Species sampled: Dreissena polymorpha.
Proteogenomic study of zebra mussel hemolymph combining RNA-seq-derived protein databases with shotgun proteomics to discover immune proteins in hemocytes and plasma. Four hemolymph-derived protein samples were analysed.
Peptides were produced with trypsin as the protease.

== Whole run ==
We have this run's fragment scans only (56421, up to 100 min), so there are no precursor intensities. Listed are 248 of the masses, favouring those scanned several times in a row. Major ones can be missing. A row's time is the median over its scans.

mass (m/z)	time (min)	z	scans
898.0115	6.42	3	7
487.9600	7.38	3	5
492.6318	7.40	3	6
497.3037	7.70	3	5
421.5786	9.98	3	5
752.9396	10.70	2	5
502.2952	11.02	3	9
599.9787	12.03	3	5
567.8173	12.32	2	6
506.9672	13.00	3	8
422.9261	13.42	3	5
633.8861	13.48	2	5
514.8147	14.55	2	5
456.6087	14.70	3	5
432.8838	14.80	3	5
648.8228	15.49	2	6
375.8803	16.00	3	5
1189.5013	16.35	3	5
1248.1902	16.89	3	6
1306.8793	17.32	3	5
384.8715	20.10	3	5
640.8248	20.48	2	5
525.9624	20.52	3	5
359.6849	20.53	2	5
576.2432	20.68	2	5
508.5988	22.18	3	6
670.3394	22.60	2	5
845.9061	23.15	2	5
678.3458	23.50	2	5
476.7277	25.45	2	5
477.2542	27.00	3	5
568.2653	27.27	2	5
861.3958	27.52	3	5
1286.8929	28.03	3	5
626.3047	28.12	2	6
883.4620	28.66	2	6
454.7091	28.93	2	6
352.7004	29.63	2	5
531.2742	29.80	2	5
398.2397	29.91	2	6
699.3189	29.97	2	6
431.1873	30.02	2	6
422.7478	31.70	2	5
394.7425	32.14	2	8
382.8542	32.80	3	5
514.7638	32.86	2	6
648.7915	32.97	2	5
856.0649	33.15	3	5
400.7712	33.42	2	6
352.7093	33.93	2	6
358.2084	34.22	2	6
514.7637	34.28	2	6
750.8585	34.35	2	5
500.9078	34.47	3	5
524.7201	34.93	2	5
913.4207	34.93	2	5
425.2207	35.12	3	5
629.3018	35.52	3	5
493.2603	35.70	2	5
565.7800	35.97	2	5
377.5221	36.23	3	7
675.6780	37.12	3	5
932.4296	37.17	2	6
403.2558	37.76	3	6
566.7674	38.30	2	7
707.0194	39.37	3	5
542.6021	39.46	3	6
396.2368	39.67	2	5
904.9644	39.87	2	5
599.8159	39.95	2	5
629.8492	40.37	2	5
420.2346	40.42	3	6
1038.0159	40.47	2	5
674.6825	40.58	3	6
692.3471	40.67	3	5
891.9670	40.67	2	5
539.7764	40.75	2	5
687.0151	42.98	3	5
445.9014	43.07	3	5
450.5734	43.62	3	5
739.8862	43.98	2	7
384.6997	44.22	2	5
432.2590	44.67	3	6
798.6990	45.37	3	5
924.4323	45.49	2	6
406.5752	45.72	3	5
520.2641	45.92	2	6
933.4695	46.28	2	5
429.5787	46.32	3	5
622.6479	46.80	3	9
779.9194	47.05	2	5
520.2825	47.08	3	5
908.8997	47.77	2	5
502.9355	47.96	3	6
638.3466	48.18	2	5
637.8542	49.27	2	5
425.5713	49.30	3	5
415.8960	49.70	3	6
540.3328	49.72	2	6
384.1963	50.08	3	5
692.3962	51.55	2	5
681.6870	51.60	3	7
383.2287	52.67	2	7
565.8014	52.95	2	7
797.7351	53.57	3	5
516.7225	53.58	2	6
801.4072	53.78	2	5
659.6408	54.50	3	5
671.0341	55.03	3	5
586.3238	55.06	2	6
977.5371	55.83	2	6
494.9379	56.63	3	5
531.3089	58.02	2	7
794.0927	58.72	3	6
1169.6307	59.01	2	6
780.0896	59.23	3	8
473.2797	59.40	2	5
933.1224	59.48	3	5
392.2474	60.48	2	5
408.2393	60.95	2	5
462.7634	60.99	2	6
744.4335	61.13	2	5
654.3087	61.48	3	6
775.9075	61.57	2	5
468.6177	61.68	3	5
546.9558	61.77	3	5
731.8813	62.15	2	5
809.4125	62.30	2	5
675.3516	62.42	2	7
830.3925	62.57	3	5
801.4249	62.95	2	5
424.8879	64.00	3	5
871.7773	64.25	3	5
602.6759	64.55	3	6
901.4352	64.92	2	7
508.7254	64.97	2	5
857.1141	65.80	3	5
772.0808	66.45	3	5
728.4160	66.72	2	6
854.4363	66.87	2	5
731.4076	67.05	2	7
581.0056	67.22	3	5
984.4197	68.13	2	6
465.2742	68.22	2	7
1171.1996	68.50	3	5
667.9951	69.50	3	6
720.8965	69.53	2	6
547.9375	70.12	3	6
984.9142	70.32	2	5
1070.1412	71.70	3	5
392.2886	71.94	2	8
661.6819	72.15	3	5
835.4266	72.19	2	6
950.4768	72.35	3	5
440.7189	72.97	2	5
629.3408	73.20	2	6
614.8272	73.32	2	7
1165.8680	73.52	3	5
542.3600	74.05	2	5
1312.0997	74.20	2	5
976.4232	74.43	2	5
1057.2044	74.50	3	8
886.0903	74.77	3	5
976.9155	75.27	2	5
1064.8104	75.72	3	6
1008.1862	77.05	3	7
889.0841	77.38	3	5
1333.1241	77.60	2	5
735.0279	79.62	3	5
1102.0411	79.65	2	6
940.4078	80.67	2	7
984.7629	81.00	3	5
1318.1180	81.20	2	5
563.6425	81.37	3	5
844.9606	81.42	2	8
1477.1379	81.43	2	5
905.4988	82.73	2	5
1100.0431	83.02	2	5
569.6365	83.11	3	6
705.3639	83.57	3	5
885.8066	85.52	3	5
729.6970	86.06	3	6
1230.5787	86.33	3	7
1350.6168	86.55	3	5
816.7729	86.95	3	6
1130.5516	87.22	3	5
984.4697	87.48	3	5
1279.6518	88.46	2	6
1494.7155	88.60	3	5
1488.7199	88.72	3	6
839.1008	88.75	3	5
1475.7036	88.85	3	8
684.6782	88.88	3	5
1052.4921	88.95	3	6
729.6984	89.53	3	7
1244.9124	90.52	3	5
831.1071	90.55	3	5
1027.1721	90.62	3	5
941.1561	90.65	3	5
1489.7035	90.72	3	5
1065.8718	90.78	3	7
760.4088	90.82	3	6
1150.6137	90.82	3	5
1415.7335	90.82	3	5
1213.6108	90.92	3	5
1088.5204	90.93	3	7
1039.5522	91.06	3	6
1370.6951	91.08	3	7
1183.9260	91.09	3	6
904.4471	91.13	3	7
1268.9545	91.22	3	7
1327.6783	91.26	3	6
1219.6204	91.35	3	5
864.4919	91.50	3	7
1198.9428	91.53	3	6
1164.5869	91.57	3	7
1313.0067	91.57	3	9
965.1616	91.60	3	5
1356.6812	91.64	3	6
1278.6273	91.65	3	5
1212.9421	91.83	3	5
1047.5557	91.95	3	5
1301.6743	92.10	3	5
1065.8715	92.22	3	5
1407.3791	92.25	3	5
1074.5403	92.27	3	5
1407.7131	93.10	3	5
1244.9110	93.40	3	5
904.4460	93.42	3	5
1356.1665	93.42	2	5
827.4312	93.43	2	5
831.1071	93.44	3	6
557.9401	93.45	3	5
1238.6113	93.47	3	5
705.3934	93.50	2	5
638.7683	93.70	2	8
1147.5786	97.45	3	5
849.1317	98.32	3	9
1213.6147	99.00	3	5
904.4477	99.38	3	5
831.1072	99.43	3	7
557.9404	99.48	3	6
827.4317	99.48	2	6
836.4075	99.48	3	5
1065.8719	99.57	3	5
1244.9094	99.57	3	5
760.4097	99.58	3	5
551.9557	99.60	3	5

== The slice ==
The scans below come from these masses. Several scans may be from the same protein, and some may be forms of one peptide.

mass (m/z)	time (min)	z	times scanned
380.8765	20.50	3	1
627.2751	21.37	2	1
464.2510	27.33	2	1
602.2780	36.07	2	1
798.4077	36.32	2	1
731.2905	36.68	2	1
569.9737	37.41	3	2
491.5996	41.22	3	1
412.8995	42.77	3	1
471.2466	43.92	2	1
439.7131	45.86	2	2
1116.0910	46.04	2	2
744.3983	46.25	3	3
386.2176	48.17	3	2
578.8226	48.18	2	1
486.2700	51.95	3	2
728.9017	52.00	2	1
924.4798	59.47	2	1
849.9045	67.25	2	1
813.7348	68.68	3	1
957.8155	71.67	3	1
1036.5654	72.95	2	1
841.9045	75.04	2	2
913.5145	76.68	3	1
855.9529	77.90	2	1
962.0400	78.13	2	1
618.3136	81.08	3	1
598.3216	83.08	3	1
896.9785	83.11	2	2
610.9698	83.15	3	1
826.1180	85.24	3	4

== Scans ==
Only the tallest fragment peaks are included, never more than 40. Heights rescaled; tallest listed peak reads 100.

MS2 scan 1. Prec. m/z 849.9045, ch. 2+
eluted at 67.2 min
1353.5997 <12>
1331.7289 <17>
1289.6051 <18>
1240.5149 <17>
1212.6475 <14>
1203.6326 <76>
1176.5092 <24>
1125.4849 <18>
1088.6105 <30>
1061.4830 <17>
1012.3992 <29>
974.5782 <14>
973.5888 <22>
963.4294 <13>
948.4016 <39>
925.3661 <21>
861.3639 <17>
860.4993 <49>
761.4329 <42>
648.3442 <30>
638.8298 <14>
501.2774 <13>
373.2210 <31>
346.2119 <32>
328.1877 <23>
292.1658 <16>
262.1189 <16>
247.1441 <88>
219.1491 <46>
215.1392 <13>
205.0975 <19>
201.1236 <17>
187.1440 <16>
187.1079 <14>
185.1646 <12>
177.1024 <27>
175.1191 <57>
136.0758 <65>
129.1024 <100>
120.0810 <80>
Fragment annotation: {"175.1191": "y_1", "925.3661": "y_8", "1012.3992": "y_9", "1125.4849": "y_10", "1240.5149": "y_11", "1353.5997": "y_12", "247.1441": "b_2", "346.2119": "b_3", "861.3639": "y_8-CH4SO", "948.4016": "y_9-CH4SO", "1061.4830": "y_10-CH4SO", "1176.5092": "y_11-CH4SO", "1289.6051": "y_12-CH4SO", "219.1491": "a_2", "328.1877": "int. VLD", "120.0810": "Imm-F"}
Suggested sequence: VFVLDISGSM[+15.9949]NTEDR
Estimated probability: 99%
Also possible: none found
Apparently also in the isolation window: FGYKDDIVLFQPTR, charge 2, m/z 849.95; its peaks: b_2 205.0975, y_3 373.2210, y_4 501.2774, y_5 648.3442, y_6 761.4329, y_7 860.4993, y_8 973.5888, y_9 1088.6105, y_10 1203.6326, y_11 1331.7289

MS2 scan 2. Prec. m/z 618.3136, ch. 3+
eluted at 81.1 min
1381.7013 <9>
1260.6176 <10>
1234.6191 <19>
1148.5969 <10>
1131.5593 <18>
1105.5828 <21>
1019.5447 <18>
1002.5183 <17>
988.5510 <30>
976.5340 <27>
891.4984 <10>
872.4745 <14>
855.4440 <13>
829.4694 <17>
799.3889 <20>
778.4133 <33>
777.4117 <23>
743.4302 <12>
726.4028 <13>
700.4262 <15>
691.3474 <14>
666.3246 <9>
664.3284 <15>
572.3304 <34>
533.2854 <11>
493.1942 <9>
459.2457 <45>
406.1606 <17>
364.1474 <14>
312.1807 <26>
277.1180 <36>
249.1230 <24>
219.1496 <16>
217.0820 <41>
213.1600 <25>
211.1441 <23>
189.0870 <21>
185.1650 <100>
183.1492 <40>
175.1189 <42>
Fragment annotation: none
Suggested sequence: not identified

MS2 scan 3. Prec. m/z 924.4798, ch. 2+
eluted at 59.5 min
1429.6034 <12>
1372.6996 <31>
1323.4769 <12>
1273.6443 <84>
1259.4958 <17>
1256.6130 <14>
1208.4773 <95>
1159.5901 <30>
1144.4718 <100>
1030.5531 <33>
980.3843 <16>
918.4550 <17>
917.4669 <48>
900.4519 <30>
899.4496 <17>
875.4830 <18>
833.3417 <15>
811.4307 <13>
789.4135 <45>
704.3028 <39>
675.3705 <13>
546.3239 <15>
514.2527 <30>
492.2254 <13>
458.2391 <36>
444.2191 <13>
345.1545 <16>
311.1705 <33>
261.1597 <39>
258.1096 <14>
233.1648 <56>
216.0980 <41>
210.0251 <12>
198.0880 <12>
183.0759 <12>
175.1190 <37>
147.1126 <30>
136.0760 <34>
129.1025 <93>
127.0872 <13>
Fragment annotation: {"147.1126": "y_1", "546.3239": "y_5", "675.3705": "y_6", "789.4135": "y_7", "917.4669": "y_8", "1030.5531": "y_9", "1159.5901": "y_10", "1273.6443": "y_11", "1372.6996": "y_12", "261.1597": "b_2", "129.1025": "y_1-H2O", "899.4496": "y_8-H2O", "900.4519": "y_8-NH3", "1256.6130": "y_11-NH3", "458.2391": "b_4-H2O", "233.1648": "a_2", "198.0880": "int. NT-H2O", "216.0980": "int. NT"}
Suggested sequence: LFNTVNEIQNENTALK
Estimated probability: 99%
Also possible: none found

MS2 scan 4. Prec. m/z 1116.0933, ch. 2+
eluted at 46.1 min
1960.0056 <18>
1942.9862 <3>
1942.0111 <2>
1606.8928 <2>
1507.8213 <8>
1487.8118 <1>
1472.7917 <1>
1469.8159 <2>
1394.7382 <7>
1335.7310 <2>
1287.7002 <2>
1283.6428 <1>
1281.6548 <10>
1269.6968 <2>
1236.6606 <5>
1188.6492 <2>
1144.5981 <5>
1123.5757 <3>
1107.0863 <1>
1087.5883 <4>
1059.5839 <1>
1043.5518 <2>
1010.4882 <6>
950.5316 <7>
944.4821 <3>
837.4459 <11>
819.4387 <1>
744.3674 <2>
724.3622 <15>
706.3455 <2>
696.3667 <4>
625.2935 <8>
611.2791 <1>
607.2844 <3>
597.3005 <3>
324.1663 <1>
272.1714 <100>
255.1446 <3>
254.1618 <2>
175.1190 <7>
Fragment annotation: {"175.1190": "y_1", "272.1714": "y_2", "744.3674": "y_7", "944.4821": "y_9", "1043.5518": "y_10", "1144.5981": "y_11", "1281.6548": "y_12", "1394.7382": "y_13", "1507.8213": "y_14", "1606.8928": "y_15", "625.2935": "b_6", "724.3622": "b_7", "837.4459": "b_8", "950.5316": "b_9", "1087.5883": "b_10", "1287.7002": "b_12", "1487.8118": "b_14", "1960.0056": "b_19", "254.1618": "y_2-H2O", "255.1446": "y_2-NH3", "607.2844": "b_6-H2O", "706.3455": "b_7-H2O", "819.4387": "b_8-H2O", "1269.6968": "b_12-H2O", "1469.8159": "b_14-H2O", "1942.0111": "b_19-H2O", "1942.9862": "b_19-NH3", "597.3005": "a_6", "696.3667": "a_7", "1107.0863": "precursor-H2O 2+", "324.1663": "int. SHV"}
Suggested sequence: LASESHVIIHTVSISQAADPR
Estimated probability: 98%
Also possible: none found

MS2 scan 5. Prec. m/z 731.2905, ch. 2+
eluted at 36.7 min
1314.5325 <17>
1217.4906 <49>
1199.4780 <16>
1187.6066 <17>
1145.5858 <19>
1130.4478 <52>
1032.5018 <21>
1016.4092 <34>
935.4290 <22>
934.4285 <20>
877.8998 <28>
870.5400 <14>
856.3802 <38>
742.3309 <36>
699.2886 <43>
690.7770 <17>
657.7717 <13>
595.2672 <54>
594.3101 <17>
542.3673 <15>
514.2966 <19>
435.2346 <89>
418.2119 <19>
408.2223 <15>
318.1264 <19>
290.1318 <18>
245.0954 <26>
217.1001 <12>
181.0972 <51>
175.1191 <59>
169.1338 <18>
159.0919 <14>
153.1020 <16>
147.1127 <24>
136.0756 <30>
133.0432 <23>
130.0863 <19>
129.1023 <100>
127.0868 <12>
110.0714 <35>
Fragment annotation: {"175.1191": "y_1", "435.2346": "y_3", "595.2672": "y_4", "742.3309": "y_5", "856.3802": "y_6", "1016.4092": "y_7", "1130.4478": "y_8", "1217.4906": "y_9", "1314.5325": "y_10", "657.7717": "y_10 2+", "245.0954": "b_2", "418.2119": "y_3-NH3", "1199.4780": "y_9-H2O", "181.0972": "b_2-CH4SO", "217.1001": "a_2", "699.2886": "precursor-CH4SO 2+", "133.0432": "Imm-C(cam)", "136.0756": "Imm-Y"}
Suggested sequence: M[+15.9949]PSNC[+57.0215]NFC[+57.0215]PYR
Estimated probability: 99%
Also possible: none found

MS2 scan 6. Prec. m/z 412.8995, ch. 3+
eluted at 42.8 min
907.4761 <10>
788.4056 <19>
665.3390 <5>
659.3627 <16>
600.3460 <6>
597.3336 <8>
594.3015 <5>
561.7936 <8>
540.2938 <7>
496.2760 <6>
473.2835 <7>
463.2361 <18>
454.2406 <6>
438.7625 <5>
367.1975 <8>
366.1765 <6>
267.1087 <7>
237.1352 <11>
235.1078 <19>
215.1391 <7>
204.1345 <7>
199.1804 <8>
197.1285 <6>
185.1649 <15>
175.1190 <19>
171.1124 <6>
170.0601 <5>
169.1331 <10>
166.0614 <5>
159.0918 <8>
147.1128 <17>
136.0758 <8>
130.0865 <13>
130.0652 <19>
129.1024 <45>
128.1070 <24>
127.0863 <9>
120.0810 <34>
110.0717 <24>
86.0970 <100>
Fragment annotation: {"175.1190": "y_1", "473.2835": "y_4", "659.3627": "y_5", "788.4056": "y_6", "463.2361": "y_7 2+", "185.1649": "a_2", "237.1352": "int. VH", "267.1087": "int. HE", "366.1765": "int. VHE", "86.0970": "Imm-L/I", "110.0717": "Imm-H", "159.0918": "Imm-W"}
Suggested sequence: VIVHEWGQLR
Estimated probability: 99%
Also possible: none found

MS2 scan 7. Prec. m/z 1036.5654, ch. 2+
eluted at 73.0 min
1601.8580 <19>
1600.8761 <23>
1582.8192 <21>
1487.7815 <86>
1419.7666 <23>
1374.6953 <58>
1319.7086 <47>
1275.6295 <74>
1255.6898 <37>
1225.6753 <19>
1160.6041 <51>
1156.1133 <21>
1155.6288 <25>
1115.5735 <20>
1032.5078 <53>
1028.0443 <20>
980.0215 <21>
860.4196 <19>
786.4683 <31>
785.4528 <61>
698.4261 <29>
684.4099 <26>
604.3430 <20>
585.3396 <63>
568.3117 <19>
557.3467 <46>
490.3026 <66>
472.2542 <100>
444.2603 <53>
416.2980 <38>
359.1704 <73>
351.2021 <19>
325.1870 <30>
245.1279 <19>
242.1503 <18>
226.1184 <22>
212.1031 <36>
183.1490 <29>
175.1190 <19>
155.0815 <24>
Fragment annotation: {"490.3026": "y_4", "604.3430": "y_5", "1032.5078": "y_9", "1160.6041": "y_10", "1275.6295": "y_11", "1374.6953": "y_12", "1487.7815": "y_13", "1600.8761": "y_14", "980.0215": "y_17 2+", "325.1870": "b_3", "472.2542": "b_4", "585.3396": "b_5", "698.4261": "b_6", "1225.6753": "b_11", "1582.8192": "b_14", "568.3117": "b_5-NH3", "183.1490": "a_2", "444.2603": "a_4", "557.3467": "a_5", "1028.0443": "precursor-NH3 2+", "212.1031": "int. PN", "245.1279": "int. PF", "359.1704": "int. PNF", "684.4099": "int. PNFILV"}
Suggested sequence: LPNFILVDKGQNENPFVK
Estimated probability: 99%
Also possible: none found

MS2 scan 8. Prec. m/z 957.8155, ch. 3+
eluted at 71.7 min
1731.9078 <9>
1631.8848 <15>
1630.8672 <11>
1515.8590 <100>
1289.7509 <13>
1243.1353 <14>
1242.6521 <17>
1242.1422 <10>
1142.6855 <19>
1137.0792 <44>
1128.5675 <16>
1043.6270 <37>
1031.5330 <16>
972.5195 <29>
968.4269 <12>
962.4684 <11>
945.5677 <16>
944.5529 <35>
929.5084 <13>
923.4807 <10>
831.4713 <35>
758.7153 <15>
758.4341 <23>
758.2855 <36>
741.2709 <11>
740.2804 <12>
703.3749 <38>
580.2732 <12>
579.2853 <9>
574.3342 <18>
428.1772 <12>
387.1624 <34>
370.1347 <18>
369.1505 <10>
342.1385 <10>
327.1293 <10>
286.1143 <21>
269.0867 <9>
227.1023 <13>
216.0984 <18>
Fragment annotation: {"574.3342": "y_5", "703.3749": "y_6", "831.4713": "y_7", "944.5529": "y_8", "1043.6270": "y_9", "1142.6855": "y_10", "1289.7509": "y_11", "1515.8590": "y_13", "758.4341": "y_13 2+", "1630.8672": "y_14", "1731.9078": "y_15", "923.4807": "y_16 2+", "1137.0792": "y_20 2+", "1242.1422": "y_22 2+", "286.1143": "b_3", "387.1624": "b_4", "1128.5675": "y_20-NH3 2+", "269.0867": "b_3-NH3", "369.1505": "b_4-H2O", "370.1347": "b_4-NH3", "579.2853": "b_6-H2O", "580.2732": "b_6-NH3", "216.0984": "int. NT", "227.1023": "int. PE", "327.1293": "int. PDN", "428.1772": "int. PDNT", "1242.6521": "y_22 2+ M+1"}
Suggested sequence: NGNTPLPDNTNTDPEFVVLKETNAIR at M+2
Estimated probability: 98%
Also possible: none found

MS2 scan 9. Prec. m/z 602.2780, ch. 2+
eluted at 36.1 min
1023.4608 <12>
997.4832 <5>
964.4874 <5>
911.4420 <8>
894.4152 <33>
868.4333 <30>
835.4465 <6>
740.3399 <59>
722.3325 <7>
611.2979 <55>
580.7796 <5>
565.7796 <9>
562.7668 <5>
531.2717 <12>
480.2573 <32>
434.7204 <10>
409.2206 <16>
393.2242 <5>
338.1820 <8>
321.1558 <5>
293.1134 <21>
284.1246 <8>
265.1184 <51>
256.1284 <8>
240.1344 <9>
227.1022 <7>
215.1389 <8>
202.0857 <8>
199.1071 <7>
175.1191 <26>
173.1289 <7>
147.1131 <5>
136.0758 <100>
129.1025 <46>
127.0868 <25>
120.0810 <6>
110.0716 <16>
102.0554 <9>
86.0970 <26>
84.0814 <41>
Fragment annotation: none
Suggested sequence: none found

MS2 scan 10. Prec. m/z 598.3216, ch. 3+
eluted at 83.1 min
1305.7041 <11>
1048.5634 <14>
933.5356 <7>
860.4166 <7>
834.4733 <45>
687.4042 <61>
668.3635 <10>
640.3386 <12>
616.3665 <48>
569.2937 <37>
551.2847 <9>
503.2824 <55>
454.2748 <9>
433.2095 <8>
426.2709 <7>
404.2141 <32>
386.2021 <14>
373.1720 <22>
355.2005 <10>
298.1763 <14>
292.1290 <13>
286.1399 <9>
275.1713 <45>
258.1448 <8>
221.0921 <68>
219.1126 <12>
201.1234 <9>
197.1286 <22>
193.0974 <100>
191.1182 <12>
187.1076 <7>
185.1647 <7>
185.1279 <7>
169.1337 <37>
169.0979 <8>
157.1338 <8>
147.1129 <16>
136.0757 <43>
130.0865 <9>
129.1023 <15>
Fragment annotation: {"147.1129": "y_1", "275.1713": "y_3", "404.2141": "y_4", "503.2824": "y_5", "616.3665": "y_6", "687.4042": "y_7", "834.4733": "y_8", "933.5356": "y_9", "1048.5634": "y_10", "1305.7041": "y_13", "221.0921": "b_2", "292.1290": "b_3", "860.4166": "b_9", "129.1023": "y_1-H2O", "130.0865": "y_1-NH3", "201.1234": "y_2-NH3", "258.1448": "y_3-NH3", "386.2021": "y_4-H2O", "193.0974": "a_2", "157.1338": "int. AI-CO", "169.0979": "int. AP", "169.1337": "int. PV-CO", "185.1279": "int. AI", "191.1182": "int. FA-CO", "197.1286": "int. PV", "219.1126": "int. FA", "286.1399": "int. VEG", "298.1763": "int. PVT", "355.2005": "int. PVTG", "373.1720": "int. TGVD", "433.2095": "int. DVFA", "569.2937": "int. PVTGVD", "136.0757": "Imm-Y"}
Suggested sequence: GYAPVTGVDVFAIVEGAK
Estimated probability: 99%
Also possible: none found

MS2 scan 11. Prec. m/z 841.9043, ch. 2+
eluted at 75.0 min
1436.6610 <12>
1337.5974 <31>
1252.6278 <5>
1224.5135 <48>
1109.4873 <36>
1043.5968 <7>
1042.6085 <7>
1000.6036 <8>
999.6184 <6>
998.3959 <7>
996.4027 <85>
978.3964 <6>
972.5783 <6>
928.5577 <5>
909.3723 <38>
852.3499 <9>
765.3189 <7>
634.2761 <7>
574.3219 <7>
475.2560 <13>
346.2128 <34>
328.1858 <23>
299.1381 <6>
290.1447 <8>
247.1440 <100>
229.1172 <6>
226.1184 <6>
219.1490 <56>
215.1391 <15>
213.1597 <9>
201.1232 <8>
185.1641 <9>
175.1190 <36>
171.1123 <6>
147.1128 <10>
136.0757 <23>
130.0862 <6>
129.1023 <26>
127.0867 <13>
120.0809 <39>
Against scan 1, this peptide measures about 16.00 Da lighter. The peaks in common include that scan's b_2, b_3 and y_1. Shifted by that mass: that scan's y_8 to 909.3723, y_9 to 996.4027, y_10 to 1109.4873, y_11 to 1224.5135, y_12 to 1337.5974.
Fragment annotation: {"175.1190": "y_1", "290.1447": "y_2", "634.2761": "y_5", "765.3189": "y_6", "852.3499": "y_7", "909.3723": "y_8", "996.4027": "y_9", "1109.4873": "y_10", "1224.5135": "y_11", "1337.5974": "y_12", "1436.6610": "y_13", "247.1440": "b_2", "346.2128": "b_3", "574.3219": "b_5", "978.3964": "y_9-H2O", "219.1490": "a_2", "185.1641": "int. VL-CO", "201.1232": "int. IS", "213.1597": "int. VL", "229.1172": "int. LD", "328.1858": "int. VLD", "475.2560": "int. FVLD", "120.0809": "Imm-F"}
Suggested sequence: VFVLDISGSMNTEDR
Estimated probability: 99%
Also possible: none found

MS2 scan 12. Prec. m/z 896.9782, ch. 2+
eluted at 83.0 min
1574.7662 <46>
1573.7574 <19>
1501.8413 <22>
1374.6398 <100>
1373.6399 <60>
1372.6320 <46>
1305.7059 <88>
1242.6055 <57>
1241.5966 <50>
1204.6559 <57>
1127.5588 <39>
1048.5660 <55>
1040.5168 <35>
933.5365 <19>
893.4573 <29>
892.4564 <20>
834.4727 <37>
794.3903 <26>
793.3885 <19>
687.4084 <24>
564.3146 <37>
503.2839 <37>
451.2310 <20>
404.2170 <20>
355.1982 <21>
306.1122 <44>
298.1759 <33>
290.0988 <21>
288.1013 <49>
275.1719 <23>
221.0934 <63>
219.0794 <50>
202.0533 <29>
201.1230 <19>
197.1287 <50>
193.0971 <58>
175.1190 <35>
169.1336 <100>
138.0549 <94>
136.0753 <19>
Same neutral mass as scan 10, in a different charge state and at about the same time. Shared peaks include that scan's y_3, y_4, y_5, y_7, y_8, y_9, y_10 and y_13.
Fragment annotation: {"275.1719": "y_3", "404.2170": "y_4", "503.2839": "y_5", "687.4084": "y_7", "834.4727": "y_8", "933.5365": "y_9", "1048.5660": "y_10", "1204.6559": "y_12", "1305.7059": "y_13", "1501.8413": "y_15", "221.0934": "b_2", "201.1230": "y_2-NH3", "193.0971": "a_2", "298.1759": "int. PVT", "355.1982": "int. PVTG", "136.0753": "Imm-Y"}
Suggested sequence: GYAPVTGVDVFAIVEGAK
Estimated probability: 99%
Also possible: none found
Apparently also in the isolation window: AM[+15.9949]SIMNSFVNDIFER, charge 2, m/z 895.42; its peaks: y_1 175.1190, b_2 219.0794, b_3 306.1122, y_3 451.2310, y_4 564.3146, y_6 793.3885, y_7 892.4564

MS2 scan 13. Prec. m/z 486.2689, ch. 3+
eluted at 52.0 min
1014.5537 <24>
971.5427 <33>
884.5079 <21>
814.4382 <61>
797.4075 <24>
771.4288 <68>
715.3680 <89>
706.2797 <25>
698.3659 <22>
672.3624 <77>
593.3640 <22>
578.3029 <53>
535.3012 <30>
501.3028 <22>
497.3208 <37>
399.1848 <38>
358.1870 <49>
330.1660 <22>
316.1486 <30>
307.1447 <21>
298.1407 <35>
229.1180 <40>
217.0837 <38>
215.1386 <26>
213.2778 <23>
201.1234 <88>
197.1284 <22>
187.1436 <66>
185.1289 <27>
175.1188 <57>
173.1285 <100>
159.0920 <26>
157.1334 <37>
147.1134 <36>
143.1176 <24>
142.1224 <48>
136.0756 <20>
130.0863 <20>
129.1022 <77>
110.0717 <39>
Fragment annotation: {"175.1188": "y_1", "578.3029": "y_4", "715.3680": "y_5", "358.1870": "y_5 2+", "814.4382": "y_6", "1014.5537": "y_8", "672.3624": "y_11 2+", "215.1386": "b_2", "330.1660": "b_3", "797.4075": "y_6-NH3", "197.1284": "b_2-H2O", "187.1436": "a_2", "298.1407": "int. DLS-H2O", "316.1486": "int. DLS", "110.0717": "Imm-H"}
Suggested sequence: ITDLSIVHMK[+43.0058]TR
Estimated probability: 85%
Also possible: none found

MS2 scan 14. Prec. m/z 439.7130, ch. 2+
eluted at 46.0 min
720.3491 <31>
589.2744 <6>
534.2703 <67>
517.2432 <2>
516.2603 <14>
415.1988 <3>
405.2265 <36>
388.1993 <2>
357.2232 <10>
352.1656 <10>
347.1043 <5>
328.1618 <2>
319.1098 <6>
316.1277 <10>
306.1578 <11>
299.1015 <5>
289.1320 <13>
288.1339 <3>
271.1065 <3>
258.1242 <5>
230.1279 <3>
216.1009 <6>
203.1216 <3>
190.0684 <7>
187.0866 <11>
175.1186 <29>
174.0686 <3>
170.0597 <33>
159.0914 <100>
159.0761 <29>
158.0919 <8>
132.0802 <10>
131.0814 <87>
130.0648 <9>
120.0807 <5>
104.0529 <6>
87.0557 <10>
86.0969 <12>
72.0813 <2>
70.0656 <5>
Fragment annotation: {"175.1186": "y_1", "306.1578": "y_2", "405.2265": "y_3", "534.2703": "y_4", "720.3491": "y_5", "159.0761": "b_2", "158.0919": "y_1-NH3", "289.1320": "y_2-NH3", "388.1993": "y_3-NH3", "516.2603": "y_4-H2O", "517.2432": "y_4-NH3", "352.1656": "y_5-NH3 2+", "131.0814": "a_2", "230.1279": "int. AW-CO", "258.1242": "int. AW", "288.1339": "int. WE-CO", "316.1277": "int. WE", "415.1988": "int. WEV", "72.0813": "Imm-V", "104.0529": "Imm-M", "159.0914": "Imm-W"}
Suggested sequence: SAWEVMR
Estimated probability: 99%
Also possible: none found

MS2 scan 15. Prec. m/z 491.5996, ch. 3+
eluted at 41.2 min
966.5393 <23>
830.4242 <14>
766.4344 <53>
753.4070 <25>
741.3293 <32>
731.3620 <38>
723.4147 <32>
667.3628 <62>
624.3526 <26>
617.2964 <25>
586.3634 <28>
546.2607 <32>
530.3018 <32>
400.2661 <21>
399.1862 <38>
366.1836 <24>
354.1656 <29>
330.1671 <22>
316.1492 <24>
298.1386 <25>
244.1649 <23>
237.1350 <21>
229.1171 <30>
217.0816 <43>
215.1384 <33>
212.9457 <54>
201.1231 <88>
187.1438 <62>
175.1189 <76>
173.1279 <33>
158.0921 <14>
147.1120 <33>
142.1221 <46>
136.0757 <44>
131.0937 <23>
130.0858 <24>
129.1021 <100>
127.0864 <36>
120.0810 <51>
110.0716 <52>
Fragment annotation: {"175.1189": "y_1", "731.3620": "y_5", "366.1836": "y_5 2+", "830.4242": "y_6", "215.1384": "b_2", "330.1671": "b_3", "158.0921": "y_1-NH3", "530.3018": "y_4-CH4SO", "667.3628": "y_5-CH4SO", "766.4344": "y_6-CH4SO", "187.1438": "a_2", "298.1386": "int. DLS-H2O", "316.1492": "int. DLS", "110.0716": "Imm-H"}
Suggested sequence: ITDLSIVHM[+15.9949]K[+43.0058]TR
Estimated probability: 40%
Also possible: none found

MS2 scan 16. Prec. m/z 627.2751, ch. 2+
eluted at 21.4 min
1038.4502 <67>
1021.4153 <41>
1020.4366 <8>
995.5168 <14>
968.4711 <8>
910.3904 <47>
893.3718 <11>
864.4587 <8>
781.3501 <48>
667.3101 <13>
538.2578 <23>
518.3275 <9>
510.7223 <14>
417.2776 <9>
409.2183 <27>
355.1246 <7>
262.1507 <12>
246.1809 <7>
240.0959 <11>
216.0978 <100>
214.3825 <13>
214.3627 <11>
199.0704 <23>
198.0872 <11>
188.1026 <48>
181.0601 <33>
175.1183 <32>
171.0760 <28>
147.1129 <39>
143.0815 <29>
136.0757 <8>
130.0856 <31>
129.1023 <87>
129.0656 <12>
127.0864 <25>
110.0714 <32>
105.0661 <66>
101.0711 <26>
Fragment annotation: {"175.1183": "y_1", "262.1507": "y_2", "409.2183": "y_3", "538.2578": "y_4", "667.3101": "y_5", "781.3501": "y_6", "910.3904": "y_7", "1038.4502": "y_8", "216.0978": "b_2", "893.3718": "y_7-NH3", "1020.4366": "y_8-H2O", "1021.4153": "y_8-NH3", "510.7223": "y_8-H2O 2+", "198.0872": "b_2-H2O", "199.0704": "b_2-NH3", "188.1026": "a_2", "101.0711": "Imm-Q"}
Suggested sequence: SQQENEEFSR
Estimated probability: 99%
Also possible: none found

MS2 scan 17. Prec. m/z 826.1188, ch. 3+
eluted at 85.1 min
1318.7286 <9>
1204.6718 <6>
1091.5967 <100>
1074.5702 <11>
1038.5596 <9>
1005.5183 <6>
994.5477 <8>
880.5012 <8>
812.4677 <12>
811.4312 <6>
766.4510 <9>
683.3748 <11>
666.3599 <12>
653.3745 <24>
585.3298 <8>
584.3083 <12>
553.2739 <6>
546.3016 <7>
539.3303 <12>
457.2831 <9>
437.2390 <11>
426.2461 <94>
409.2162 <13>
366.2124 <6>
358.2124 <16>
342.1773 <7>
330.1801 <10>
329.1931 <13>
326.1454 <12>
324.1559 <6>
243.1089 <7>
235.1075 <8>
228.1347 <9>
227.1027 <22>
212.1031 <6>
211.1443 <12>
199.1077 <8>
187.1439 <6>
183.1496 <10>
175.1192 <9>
Fragment annotation: {"175.1192": "y_1", "329.1931": "y_3", "426.2461": "y_4", "539.3303": "y_5", "653.3745": "y_6", "766.4510": "y_7", "880.5012": "y_8", "994.5477": "y_9", "1091.5967": "y_10", "546.3016": "y_10 2+", "1204.6718": "y_11", "1318.7286": "y_12", "235.1075": "b_2", "409.2162": "y_4-NH3", "1074.5702": "y_10-NH3", "330.1801": "b_3-H2O", "183.1496": "int. IP-CO", "199.1077": "int. PE-CO", "211.1443": "int. IP", "212.1031": "int. PN", "227.1027": "int. PE", "228.1347": "int. VQ", "243.1089": "int. QN", "324.1559": "int. PEP", "326.1454": "int. PNN", "342.1773": "int. VQN", "358.2124": "int. PLF", "437.2390": "int. IPEP", "457.2831": "int. PLFV", "553.2739": "int. PNNLN", "584.3083": "int. PEPLF", "666.3599": "int. PNNLNL", "683.3748": "int. PEPLFV"}
Suggested sequence: FSIPEPLFVQNLPNNLNLPPGR
Estimated probability: 99%
Also possible: none found

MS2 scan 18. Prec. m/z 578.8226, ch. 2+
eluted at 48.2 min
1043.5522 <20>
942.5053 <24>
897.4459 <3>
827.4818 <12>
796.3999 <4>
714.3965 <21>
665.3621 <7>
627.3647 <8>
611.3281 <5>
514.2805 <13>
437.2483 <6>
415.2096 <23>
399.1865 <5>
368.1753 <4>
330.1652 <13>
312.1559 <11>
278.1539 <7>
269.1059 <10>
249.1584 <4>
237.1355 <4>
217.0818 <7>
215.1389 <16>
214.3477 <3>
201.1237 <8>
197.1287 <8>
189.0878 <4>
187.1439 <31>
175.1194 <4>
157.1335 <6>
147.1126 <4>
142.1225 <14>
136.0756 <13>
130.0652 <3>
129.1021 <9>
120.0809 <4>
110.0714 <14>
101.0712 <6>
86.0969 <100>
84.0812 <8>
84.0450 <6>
Compared with scan 13, this peptide measures about 300.15 Da lighter. Recurring here: that scan's b_2 and b_3. Moved by the same mass: scan 13's y_4 to 278.1539 (y_2 here), y_5 to 415.2096 (y_3 here), y_6 to 514.2805 (y_4 here), y_8 to 714.3965 (y_6 here).
Fragment annotation: {"147.1126": "y_1", "278.1539": "y_2", "415.2096": "y_3", "514.2805": "y_4", "627.3647": "y_5", "714.3965": "y_6", "827.4818": "y_7", "942.5053": "y_8", "1043.5522": "y_9", "215.1389": "b_2", "330.1652": "b_3", "129.1021": "y_1-H2O", "197.1287": "b_2-H2O", "312.1559": "b_3-H2O", "187.1439": "a_2", "189.0878": "int. TD-CO", "201.1237": "int. LS", "217.0818": "int. TD", "237.1355": "int. VH", "269.1059": "int. HM", "368.1753": "int. VHM", "437.2483": "int. SIVH", "84.0812": "Imm-K-NH3", "86.0969": "Imm-L/I", "110.0714": "Imm-H"}
Suggested sequence: ITDLSIVHMK
Estimated probability: 99%
Also possible: none found

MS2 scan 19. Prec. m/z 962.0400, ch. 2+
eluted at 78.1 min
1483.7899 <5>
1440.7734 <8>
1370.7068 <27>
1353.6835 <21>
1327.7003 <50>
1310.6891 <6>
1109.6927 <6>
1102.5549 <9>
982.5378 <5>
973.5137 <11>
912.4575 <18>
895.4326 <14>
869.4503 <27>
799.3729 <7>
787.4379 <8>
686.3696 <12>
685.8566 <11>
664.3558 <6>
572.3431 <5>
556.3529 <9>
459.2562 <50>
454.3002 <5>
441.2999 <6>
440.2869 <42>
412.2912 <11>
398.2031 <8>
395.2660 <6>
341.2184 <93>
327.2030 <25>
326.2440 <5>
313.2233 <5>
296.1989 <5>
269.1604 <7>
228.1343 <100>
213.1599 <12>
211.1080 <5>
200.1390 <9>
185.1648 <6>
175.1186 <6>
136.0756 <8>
Fragment annotation: {"459.2562": "y_4", "572.3431": "y_5", "787.4379": "y_7", "973.5137": "y_8", "1102.5549": "y_9", "1370.7068": "y_11", "685.8566": "y_11 2+", "1483.7899": "y_12", "228.1343": "b_2", "341.2184": "b_3", "440.2869": "b_4", "1353.6835": "y_11-NH3", "211.1080": "b_2-NH3", "200.1390": "a_2", "313.2233": "a_3", "412.2912": "a_4", "185.1648": "int. IV-CO", "213.1599": "int. IV", "269.1604": "int. PK[+43.0058]", "326.2440": "int. IVI", "327.2030": "int. NIV", "398.2031": "int. PK[+43.0058]E", "799.3729": "int. PK[+43.0058]EWTN"}
Suggested sequence: INIVIPK[+43.0058]EWTNIPNTK
Estimated probability: 90%
Also possible: none found

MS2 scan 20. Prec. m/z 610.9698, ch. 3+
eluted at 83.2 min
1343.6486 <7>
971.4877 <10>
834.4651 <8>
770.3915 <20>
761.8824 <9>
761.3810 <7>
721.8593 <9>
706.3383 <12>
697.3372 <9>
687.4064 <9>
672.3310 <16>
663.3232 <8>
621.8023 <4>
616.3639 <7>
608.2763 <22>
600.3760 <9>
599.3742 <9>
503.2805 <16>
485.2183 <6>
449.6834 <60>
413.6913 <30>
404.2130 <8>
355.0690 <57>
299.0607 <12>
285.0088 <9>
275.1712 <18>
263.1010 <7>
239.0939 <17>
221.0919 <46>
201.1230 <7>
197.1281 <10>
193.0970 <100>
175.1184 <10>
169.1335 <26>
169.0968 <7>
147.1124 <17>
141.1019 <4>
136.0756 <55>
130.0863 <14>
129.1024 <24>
Compared with scan 10, this peptide measures about 37.94 Da heavier. The peaks in common include scan 10's b_2, y_1, y_3, y_4, y_5, y_6, y_7 and y_8. Shifted by that mass: that scan's y_13 to 1343.6486.
Fragment annotation: {"147.1124": "y_1", "275.1712": "y_3", "404.2130": "y_4", "503.2805": "y_5", "616.3639": "y_6", "687.4064": "y_7", "834.4651": "y_8", "621.8023": "y_12 2+", "1343.6486": "y_13", "672.3310": "y_13 2+", "721.8593": "y_14 2+", "770.3915": "y_15 2+", "221.0919": "b_2", "129.1024": "y_1-H2O", "130.0863": "y_1-NH3", "201.1230": "y_2-NH3", "663.3232": "y_13-H2O 2+", "761.3810": "y_15-H2O 2+", "761.8824": "y_15-NH3 2+", "193.0970": "a_2", "141.1019": "int. AP-CO", "169.0968": "int. AP", "169.1335": "int. PV-CO", "197.1281": "int. PV", "136.0756": "Imm-Y"}
Suggested sequence: GYAPVTGVDVFAIVEGAK plus a calcium ion in place of two protons (+37.947 Da), site not determined
Estimated probability: 90%
Also possible: none found

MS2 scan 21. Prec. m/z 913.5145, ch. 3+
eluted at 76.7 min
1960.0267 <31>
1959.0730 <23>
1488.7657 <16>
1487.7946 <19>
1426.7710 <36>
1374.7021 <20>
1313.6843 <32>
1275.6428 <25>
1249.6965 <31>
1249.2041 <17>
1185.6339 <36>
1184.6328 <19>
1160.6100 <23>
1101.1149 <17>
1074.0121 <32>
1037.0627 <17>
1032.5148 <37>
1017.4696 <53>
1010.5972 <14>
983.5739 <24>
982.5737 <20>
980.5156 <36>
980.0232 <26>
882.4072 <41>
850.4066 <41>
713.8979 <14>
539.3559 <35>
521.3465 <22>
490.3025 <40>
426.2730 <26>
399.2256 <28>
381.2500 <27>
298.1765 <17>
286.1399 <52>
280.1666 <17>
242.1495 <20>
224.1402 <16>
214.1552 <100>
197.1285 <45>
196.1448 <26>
Against scan 7, the neutral mass is about 666.41 Da heavier. Recurring here: that scan's y_4, y_9, y_10, y_11, y_12, y_13 and y_17 2+.
Fragment annotation: {"197.1285": "y_3 2+", "490.3025": "y_4", "1032.5148": "y_9", "1160.6100": "y_10", "1275.6428": "y_11", "1374.7021": "y_12", "1487.7946": "y_13", "980.0232": "y_17 2+", "1249.2041": "y_22 2+", "242.1495": "b_2", "224.1402": "b_2-H2O", "214.1552": "a_2", "280.1666": "int. IPS-H2O", "298.1765": "int. IPS", "426.2730": "int. PSIK", "539.3559": "int. PSIKL", "1249.6965": "y_22 2+ M+1"}
Suggested sequence: QIPSIKLPNFILVDKGQNENPFVK
Estimated probability: 90%
Also possible: none found
Apparently also in the isolation window: GDIILQSDHIIETLTR, charge 2, m/z 912.50; its peaks: b_3 286.1399, b_4 399.2256, y_8 982.5737, y_10 1184.6328

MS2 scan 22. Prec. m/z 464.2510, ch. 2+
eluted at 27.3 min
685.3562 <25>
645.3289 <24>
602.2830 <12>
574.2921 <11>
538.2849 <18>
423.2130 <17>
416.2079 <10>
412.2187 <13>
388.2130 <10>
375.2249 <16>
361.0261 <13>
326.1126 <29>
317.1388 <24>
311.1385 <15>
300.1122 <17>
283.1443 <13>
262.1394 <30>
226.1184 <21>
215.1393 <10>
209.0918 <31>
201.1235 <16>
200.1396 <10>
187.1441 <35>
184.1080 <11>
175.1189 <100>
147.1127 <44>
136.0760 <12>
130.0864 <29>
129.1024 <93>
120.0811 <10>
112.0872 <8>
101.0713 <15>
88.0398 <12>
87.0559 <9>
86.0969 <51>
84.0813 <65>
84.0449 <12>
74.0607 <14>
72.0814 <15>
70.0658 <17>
Fragment annotation: {"147.1127": "y_1", "262.1394": "y_2", "375.2249": "y_3", "538.2849": "y_4", "685.3562": "y_5", "129.1024": "y_1-H2O", "130.0864": "y_1-NH3", "226.1184": "b_2-NH3", "87.0559": "a_1", "84.0813": "Imm-K-NH3", "86.0969": "Imm-L/I", "88.0398": "Imm-D", "120.0811": "Imm-F", "136.0760": "Imm-Y"}
Suggested sequence: NKFYLDK
Estimated probability: 99%
Also possible: none found

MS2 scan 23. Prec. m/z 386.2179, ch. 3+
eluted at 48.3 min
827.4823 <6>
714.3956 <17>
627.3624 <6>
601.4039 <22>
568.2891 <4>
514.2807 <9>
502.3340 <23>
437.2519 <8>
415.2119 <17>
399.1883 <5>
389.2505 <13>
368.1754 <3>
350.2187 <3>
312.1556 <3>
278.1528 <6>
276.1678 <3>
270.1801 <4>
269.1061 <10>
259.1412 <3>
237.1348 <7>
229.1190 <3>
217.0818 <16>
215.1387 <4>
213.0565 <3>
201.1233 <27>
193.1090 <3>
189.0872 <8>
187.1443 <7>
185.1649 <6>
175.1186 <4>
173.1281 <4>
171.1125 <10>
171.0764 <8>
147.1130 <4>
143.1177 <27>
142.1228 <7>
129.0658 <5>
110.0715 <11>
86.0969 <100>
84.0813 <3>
The same neutral mass as scan 18, at another charge and at about the same time. Shared peaks include that scan's b_2, y_1, y_2, y_3, y_4, y_5, y_6 and y_7.
Fragment annotation: {"147.1130": "y_1", "278.1528": "y_2", "415.2119": "y_3", "514.2807": "y_4", "627.3624": "y_5", "714.3956": "y_6", "827.4823": "y_7", "215.1387": "b_2", "312.1556": "b_3-H2O", "187.1443": "a_2", "173.1281": "int. LS-CO", "189.0872": "int. TD-CO", "201.1233": "int. LS", "217.0818": "int. TD", "229.1190": "int. DL", "237.1348": "int. VH", "269.1061": "int. HM", "350.2187": "int. IVH", "368.1754": "int. VHM", "437.2519": "int. SIVH", "84.0813": "Imm-K-NH3", "86.0969": "Imm-L/I", "110.0715": "Imm-H"}
Suggested sequence: ITDLSIVHMK
Estimated probability: 99%
Also possible: none found

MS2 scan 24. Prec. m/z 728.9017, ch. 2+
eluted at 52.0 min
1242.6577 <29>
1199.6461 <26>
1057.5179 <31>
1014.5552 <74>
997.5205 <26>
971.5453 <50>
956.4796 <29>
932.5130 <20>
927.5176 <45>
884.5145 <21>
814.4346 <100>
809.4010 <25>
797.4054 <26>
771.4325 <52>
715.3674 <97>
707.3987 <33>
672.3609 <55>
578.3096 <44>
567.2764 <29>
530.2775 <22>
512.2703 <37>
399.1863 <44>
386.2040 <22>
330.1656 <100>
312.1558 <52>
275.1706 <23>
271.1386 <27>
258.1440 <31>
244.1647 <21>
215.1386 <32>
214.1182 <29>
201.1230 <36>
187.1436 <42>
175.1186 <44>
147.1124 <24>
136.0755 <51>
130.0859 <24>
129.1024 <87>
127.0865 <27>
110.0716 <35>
Same neutral mass as scan 13, in a different charge state and at about the same time. Shared peaks include scan 13's b_2, b_3, y_1, y_4, y_5, y_6, y_8 and y_11 2+.
Fragment annotation: {"175.1186": "y_1", "578.3096": "y_4", "715.3674": "y_5", "814.4346": "y_6", "927.5176": "y_7", "1014.5552": "y_8", "1242.6577": "y_10", "672.3609": "y_11 2+", "215.1386": "b_2", "330.1656": "b_3", "530.2775": "b_5", "797.4054": "y_6-NH3", "997.5205": "y_8-NH3", "312.1558": "b_3-H2O", "512.2703": "b_5-H2O", "187.1436": "a_2", "201.1230": "int. LS", "110.0716": "Imm-H"}
Suggested sequence: ITDLSIVHMK[+43.0058]TR
Estimated probability: 90%
Also possible: none found

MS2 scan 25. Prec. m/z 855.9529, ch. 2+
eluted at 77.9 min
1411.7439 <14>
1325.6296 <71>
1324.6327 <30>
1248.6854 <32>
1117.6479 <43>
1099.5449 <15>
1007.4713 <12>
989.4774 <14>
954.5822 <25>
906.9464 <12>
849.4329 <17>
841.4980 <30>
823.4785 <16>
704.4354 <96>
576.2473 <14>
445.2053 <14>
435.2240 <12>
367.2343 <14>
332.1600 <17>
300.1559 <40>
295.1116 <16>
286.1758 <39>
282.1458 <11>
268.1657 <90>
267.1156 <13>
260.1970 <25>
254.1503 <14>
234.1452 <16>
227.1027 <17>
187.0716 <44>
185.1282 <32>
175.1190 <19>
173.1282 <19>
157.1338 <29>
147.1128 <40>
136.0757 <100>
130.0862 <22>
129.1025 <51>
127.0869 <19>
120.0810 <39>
Fragment annotation: {"147.1128": "y_1", "260.1970": "y_2", "704.4354": "y_6", "841.4980": "y_7", "954.5822": "y_8", "1117.6479": "y_9", "1248.6854": "y_10", "1411.7439": "y_11", "187.0716": "b_2", "300.1559": "b_3", "1007.4713": "b_8", "129.1025": "y_1-H2O", "130.0862": "y_1-NH3", "823.4785": "y_7-H2O", "282.1458": "b_3-H2O", "445.2053": "b_4-H2O", "576.2473": "b_5-H2O", "267.1156": "int. YM-CO", "295.1116": "int. YM", "332.1600": "int. PSF", "120.0810": "Imm-F", "136.0757": "Imm-Y"}
Suggested sequence: EGLYMYLHPSFLLK
Estimated probability: 99%
Also possible: none found

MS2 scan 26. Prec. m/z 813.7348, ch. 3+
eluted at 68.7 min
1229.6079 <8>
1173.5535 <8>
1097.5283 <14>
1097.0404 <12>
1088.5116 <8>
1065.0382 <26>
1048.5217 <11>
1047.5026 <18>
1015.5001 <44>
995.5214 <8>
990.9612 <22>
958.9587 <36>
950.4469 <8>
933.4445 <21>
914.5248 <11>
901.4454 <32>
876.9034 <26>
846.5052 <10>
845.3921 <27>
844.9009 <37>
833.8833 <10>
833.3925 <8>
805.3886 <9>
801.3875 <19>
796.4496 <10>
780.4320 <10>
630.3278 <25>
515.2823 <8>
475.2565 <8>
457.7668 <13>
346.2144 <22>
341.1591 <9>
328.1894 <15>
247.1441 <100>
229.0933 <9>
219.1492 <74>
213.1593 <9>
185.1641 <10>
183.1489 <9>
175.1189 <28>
Compared with scan 1, this peptide measures about 740.39 Da heavier. The peaks in common include that scan's b_2, b_3 and y_1.
Fragment annotation: {"175.1189": "y_1", "914.5248": "y_7", "457.7668": "y_7 2+", "515.2823": "y_8 2+", "630.3278": "y_10 2+", "833.3925": "y_14 2+", "876.9034": "y_15 2+", "933.4445": "y_16 2+", "990.9612": "y_17 2+", "1047.5026": "y_18 2+", "1097.0404": "y_19 2+", "247.1441": "b_2", "346.2144": "b_3", "801.3875": "y_14-CH4SO 2+", "844.9009": "y_15-CH4SO 2+", "901.4454": "y_16-CH4SO 2+", "958.9587": "y_17-CH4SO 2+", "1015.5001": "y_18-CH4SO 2+", "1065.0382": "y_19-CH4SO 2+", "1088.5116": "y_19-NH3 2+", "219.1492": "a_2", "185.1641": "int. VL-CO", "213.1593": "int. VL", "328.1894": "int. VLD", "475.2565": "int. FVLD"}
Suggested sequence: VFVLDISGSM[+15.9949]N[+0.9840]TEDRIGHLYR
Estimated probability: 98%
Also possible: none found

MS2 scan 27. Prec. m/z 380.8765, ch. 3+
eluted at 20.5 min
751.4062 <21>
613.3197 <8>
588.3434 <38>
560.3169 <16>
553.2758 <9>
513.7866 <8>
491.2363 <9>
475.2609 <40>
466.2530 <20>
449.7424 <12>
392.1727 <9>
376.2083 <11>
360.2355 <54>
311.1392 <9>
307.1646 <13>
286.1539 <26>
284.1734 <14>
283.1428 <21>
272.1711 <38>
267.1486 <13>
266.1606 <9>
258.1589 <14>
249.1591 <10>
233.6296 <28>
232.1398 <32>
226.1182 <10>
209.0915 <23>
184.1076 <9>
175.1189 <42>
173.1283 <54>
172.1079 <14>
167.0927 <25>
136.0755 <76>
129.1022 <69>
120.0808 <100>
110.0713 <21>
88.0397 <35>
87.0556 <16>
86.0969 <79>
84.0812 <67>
Against scan 22, this peptide measures about 213.12 Da heavier. Shifted by that mass: scan 22's y_1 to 360.2355 (y_3 here), y_2 to 475.2609 (y_4 here), y_3 to 588.3434 (y_5 here), y_4 to 751.4062 (y_6 here).
Fragment annotation: {"175.1189": "y_1", "232.1398": "y_2", "360.2355": "y_3", "475.2609": "y_4", "588.3434": "y_5", "751.4062": "y_6", "376.2083": "y_6 2+", "449.7424": "y_7 2+", "513.7866": "y_8 2+", "553.2758": "b_4", "172.1079": "y_3-NH3 2+", "226.1182": "b_2-NH3", "87.0556": "a_1", "283.1428": "int. FY-CO", "311.1392": "int. FY", "84.0812": "Imm-K-NH3", "86.0969": "Imm-L/I", "88.0397": "Imm-D", "120.0808": "Imm-F", "136.0755": "Imm-Y"}
Suggested sequence: NKFYLDKGR
Estimated probability: 99%
Also possible: none found

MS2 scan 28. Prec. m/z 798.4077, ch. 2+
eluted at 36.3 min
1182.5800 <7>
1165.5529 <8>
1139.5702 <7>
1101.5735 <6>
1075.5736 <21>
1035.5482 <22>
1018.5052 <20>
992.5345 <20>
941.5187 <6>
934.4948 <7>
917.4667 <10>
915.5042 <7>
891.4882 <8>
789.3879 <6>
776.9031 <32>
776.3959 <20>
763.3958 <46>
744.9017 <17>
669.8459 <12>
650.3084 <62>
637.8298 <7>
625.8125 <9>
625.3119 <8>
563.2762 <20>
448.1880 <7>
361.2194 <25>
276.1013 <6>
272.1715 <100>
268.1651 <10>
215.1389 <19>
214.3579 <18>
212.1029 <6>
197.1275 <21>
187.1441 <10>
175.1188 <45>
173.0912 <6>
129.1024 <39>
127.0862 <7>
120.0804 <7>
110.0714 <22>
Fragment annotation: {"175.1188": "y_1", "361.2194": "y_3", "563.2762": "y_5", "650.3084": "y_6", "763.3958": "y_7", "934.4948": "y_8", "1035.5482": "y_9", "1182.5800": "y_10", "215.1389": "b_2", "917.4667": "y_8-NH3", "1018.5052": "y_9-NH3", "1165.5529": "y_10-NH3", "197.1275": "b_2-H2O", "268.1651": "b_3-H2O", "187.1441": "a_2", "173.0912": "int. TA", "276.1013": "int. QM[+15.9949]", "448.1880": "int. TAQM[+15.9949]"}
Suggested sequence: ITAQM[+15.9949]TK[+43.0058]ISSDSVR
Estimated probability: 90%
Also possible: none found

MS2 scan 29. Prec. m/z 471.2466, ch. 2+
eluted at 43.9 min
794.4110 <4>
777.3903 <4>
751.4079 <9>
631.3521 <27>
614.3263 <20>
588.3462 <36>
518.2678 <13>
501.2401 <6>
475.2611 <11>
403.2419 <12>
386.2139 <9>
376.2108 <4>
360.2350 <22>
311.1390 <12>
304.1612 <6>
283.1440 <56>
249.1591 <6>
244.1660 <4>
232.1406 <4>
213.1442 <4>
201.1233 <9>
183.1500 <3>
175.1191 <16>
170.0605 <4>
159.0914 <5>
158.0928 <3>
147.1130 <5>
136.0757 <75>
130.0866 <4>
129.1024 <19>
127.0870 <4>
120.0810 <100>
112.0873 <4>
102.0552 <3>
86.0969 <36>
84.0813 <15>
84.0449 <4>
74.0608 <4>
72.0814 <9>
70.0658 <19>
Fragment annotation: {"175.1191": "y_1", "232.1406": "y_2", "403.2419": "y_3", "518.2678": "y_4", "631.3521": "y_5", "794.4110": "y_6", "311.1390": "b_2", "158.0928": "y_1-NH3", "386.2139": "y_3-NH3", "501.2401": "y_4-NH3", "614.3263": "y_5-NH3", "777.3903": "y_6-NH3", "283.1440": "a_2", "86.0969": "Imm-L/I", "112.0873": "Imm-R-NH3", "120.0810": "Imm-F", "136.0757": "Imm-Y"}
Suggested sequence: FYLDK[+43.0058]GR
Estimated probability: 90%
Also possible: none found

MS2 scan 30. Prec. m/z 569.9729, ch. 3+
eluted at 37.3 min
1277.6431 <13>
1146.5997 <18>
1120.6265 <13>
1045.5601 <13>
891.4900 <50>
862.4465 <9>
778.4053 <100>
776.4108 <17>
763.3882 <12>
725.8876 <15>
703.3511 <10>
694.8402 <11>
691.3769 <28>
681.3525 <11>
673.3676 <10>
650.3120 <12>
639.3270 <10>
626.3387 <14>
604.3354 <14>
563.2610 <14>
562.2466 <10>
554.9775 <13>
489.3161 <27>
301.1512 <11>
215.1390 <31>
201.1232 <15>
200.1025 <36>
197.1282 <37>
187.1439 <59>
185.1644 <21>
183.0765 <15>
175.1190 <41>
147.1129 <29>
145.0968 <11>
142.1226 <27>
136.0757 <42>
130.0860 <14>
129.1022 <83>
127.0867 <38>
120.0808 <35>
Fragment annotation: {"147.1129": "y_1", "489.3161": "y_4", "604.3354": "y_5", "691.3769": "y_6", "778.4053": "y_7", "891.4900": "y_8", "1120.6265": "y_10", "626.3387": "y_11 2+", "725.8876": "y_13 2+", "776.4108": "y_14 2+", "703.3511": "b_13 2+", "130.0860": "y_1-NH3", "673.3676": "y_6-H2O", "694.8402": "b_13-NH3 2+", "129.1022": "a_1", "200.1025": "int. AQ", "201.1232": "int. IS", "301.1512": "int. TAQ"}
Suggested sequence: [+43.0058]-ITAQMTKISSDSVRK
Estimated probability: 85%
Also possible: none found

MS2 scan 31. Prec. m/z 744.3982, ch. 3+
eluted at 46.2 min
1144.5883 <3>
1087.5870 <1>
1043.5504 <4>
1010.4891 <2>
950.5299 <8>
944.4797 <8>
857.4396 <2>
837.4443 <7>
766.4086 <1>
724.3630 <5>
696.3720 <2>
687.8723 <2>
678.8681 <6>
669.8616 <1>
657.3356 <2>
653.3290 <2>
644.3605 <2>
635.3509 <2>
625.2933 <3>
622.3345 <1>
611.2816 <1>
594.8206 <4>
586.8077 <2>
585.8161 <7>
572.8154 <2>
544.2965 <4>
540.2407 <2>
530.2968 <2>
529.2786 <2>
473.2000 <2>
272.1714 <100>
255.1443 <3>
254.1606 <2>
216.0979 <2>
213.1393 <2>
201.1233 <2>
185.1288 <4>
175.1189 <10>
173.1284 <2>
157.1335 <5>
The same neutral mass as scan 4, in a different charge state and at about the same time. Recurring here: that scan's b_8, b_9, b_10, y_1, y_2, y_9, y_10 and y_11.
Fragment annotation: {"175.1189": "y_1", "272.1714": "y_2", "529.2786": "y_5", "657.3356": "y_6", "857.4396": "y_8", "944.4797": "y_9", "1043.5504": "y_10", "1144.5883": "y_11", "185.1288": "b_2", "625.2933": "b_6", "724.3630": "b_7", "837.4443": "b_8", "950.5299": "b_9", "1087.5870": "b_10", "544.2965": "b_10 2+", "594.8206": "b_11 2+", "644.3605": "b_12 2+", "687.8723": "b_13 2+", "254.1606": "y_2-H2O", "255.1443": "y_2-NH3", "585.8161": "b_11-H2O 2+", "635.3509": "b_12-H2O 2+", "678.8681": "b_13-H2O 2+", "157.1335": "a_2", "696.3720": "a_7", "173.1284": "int. TV-CO", "201.1233": "int. TV", "216.0979": "int. SQ"}
Suggested sequence: LASESHVIIHTVSISQAADPR
Estimated probability: 99%
Also possible: none found

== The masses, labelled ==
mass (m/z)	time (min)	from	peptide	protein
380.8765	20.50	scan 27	NKFYLDKGR	VWFA domain-containing protein (A0A9D4JKC9)
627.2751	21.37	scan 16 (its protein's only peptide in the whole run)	SQQENEEFSR	Stathmin (A0A9D4KZB6) (rests on one peptide)
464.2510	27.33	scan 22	NKFYLDK	VWFA domain-containing protein (A0A9D4JKC9)
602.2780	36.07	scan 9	no label	-
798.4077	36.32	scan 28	ITAQM[+15.9949]TK[+43.0058]ISSDSVR	VWFA domain-containing protein (A0A9D4JKC9)
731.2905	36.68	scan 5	M[+15.9949]PSNC[+57.0215]NFC[+57.0215]PYR	VWFA domain-containing protein (A0A9D4JKC9)
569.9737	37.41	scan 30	[+43.0058]-ITAQMTKISSDSVRK	VWFA domain-containing protein (A0A9D4JKC9)
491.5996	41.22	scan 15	ITDLSIVHM[+15.9949]K[+43.0058]TR (only a guess)	VWFA domain-containing protein (A0A9D4JKC9), if the peptide is right
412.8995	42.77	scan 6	VIVHEWGQLR	a variant or close relative of VWFA domain-containing protein (A0A9D4JKC9)
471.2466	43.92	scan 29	FYLDK[+43.0058]GR	VWFA domain-containing protein (A0A9D4JKC9)
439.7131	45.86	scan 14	SAWEVMR	VWFA domain-containing protein (A0A9D4JKC9)
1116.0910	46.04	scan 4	LASESHVIIHTVSISQAADPR	VWFA domain-containing protein (A0A9D4JKC9)
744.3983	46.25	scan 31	LASESHVIIHTVSISQAADPR	VWFA domain-containing protein (A0A9D4JKC9)
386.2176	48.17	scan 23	ITDLSIVHMK	VWFA domain-containing protein (A0A9D4JKC9)
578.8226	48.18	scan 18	ITDLSIVHMK	VWFA domain-containing protein (A0A9D4JKC9)
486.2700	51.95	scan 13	ITDLSIVHMK[+43.0058]TR	VWFA domain-containing protein (A0A9D4JKC9)
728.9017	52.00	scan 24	ITDLSIVHMK[+43.0058]TR	VWFA domain-containing protein (A0A9D4JKC9)
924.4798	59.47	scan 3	LFNTVNEIQNENTALK	Fibrinogen C-terminal domain-containing protein (A0A9D4DLQ6)
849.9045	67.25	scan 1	VFVLDISGSM[+15.9949]NTEDR	VWFA domain-containing protein (A0A9D4JKC9)
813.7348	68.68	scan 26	VFVLDISGSM[+15.9949]N[+0.9840]TEDRIGHLYR	VWFA domain-containing protein (A0A9D4JKC9)
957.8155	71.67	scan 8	NGNTPLPDNTNTDPEFVVLKETNAIR at M+2	VWFA domain-containing protein (A0A9D4JKC9)
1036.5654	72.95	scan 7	LPNFILVDKGQNENPFVK	VWFA domain-containing protein (A0A9D4JKC9)
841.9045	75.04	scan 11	VFVLDISGSMNTEDR	VWFA domain-containing protein (A0A9D4JKC9)
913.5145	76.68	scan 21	QIPSIKLPNFILVDKGQNENPFVK	VWFA domain-containing protein (A0A9D4JKC9)
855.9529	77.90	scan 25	EGLYMYLHPSFLLK	VWFA domain-containing protein (A0A9D4JKC9)
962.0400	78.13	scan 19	INIVIPK[+43.0058]EWTNIPNTK	VWFA domain-containing protein (A0A9D4JKC9)
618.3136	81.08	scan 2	no label	-
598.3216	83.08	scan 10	GYAPVTGVDVFAIVEGAK	VWFA domain-containing protein (A0A9D4JKC9)
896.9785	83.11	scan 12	GYAPVTGVDVFAIVEGAK	VWFA domain-containing protein (A0A9D4JKC9)
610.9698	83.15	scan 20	GYAPVTGVDVFAIVEGAK + a calcium ion in place of two protons (+37.947 Da) (site open)	VWFA domain-containing protein (A0A9D4JKC9)
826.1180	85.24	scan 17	FSIPEPLFVQNLPNNLNLPPGR	VWFA domain-containing protein (A0A9D4JKC9)

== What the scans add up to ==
- Scans 1, 4, 5, 6, 7, 8, 10, 11, 12, 13, 14, 17, 18, 19, 20, 21, 22, 23, 24, 25, 26, 27, 28, 29, 30 and 31: 20 peptides of VWFA domain-containing protein (DPMN_143807, A0A9D4JKC9) or of its close relatives. Scan 15 may belong here too.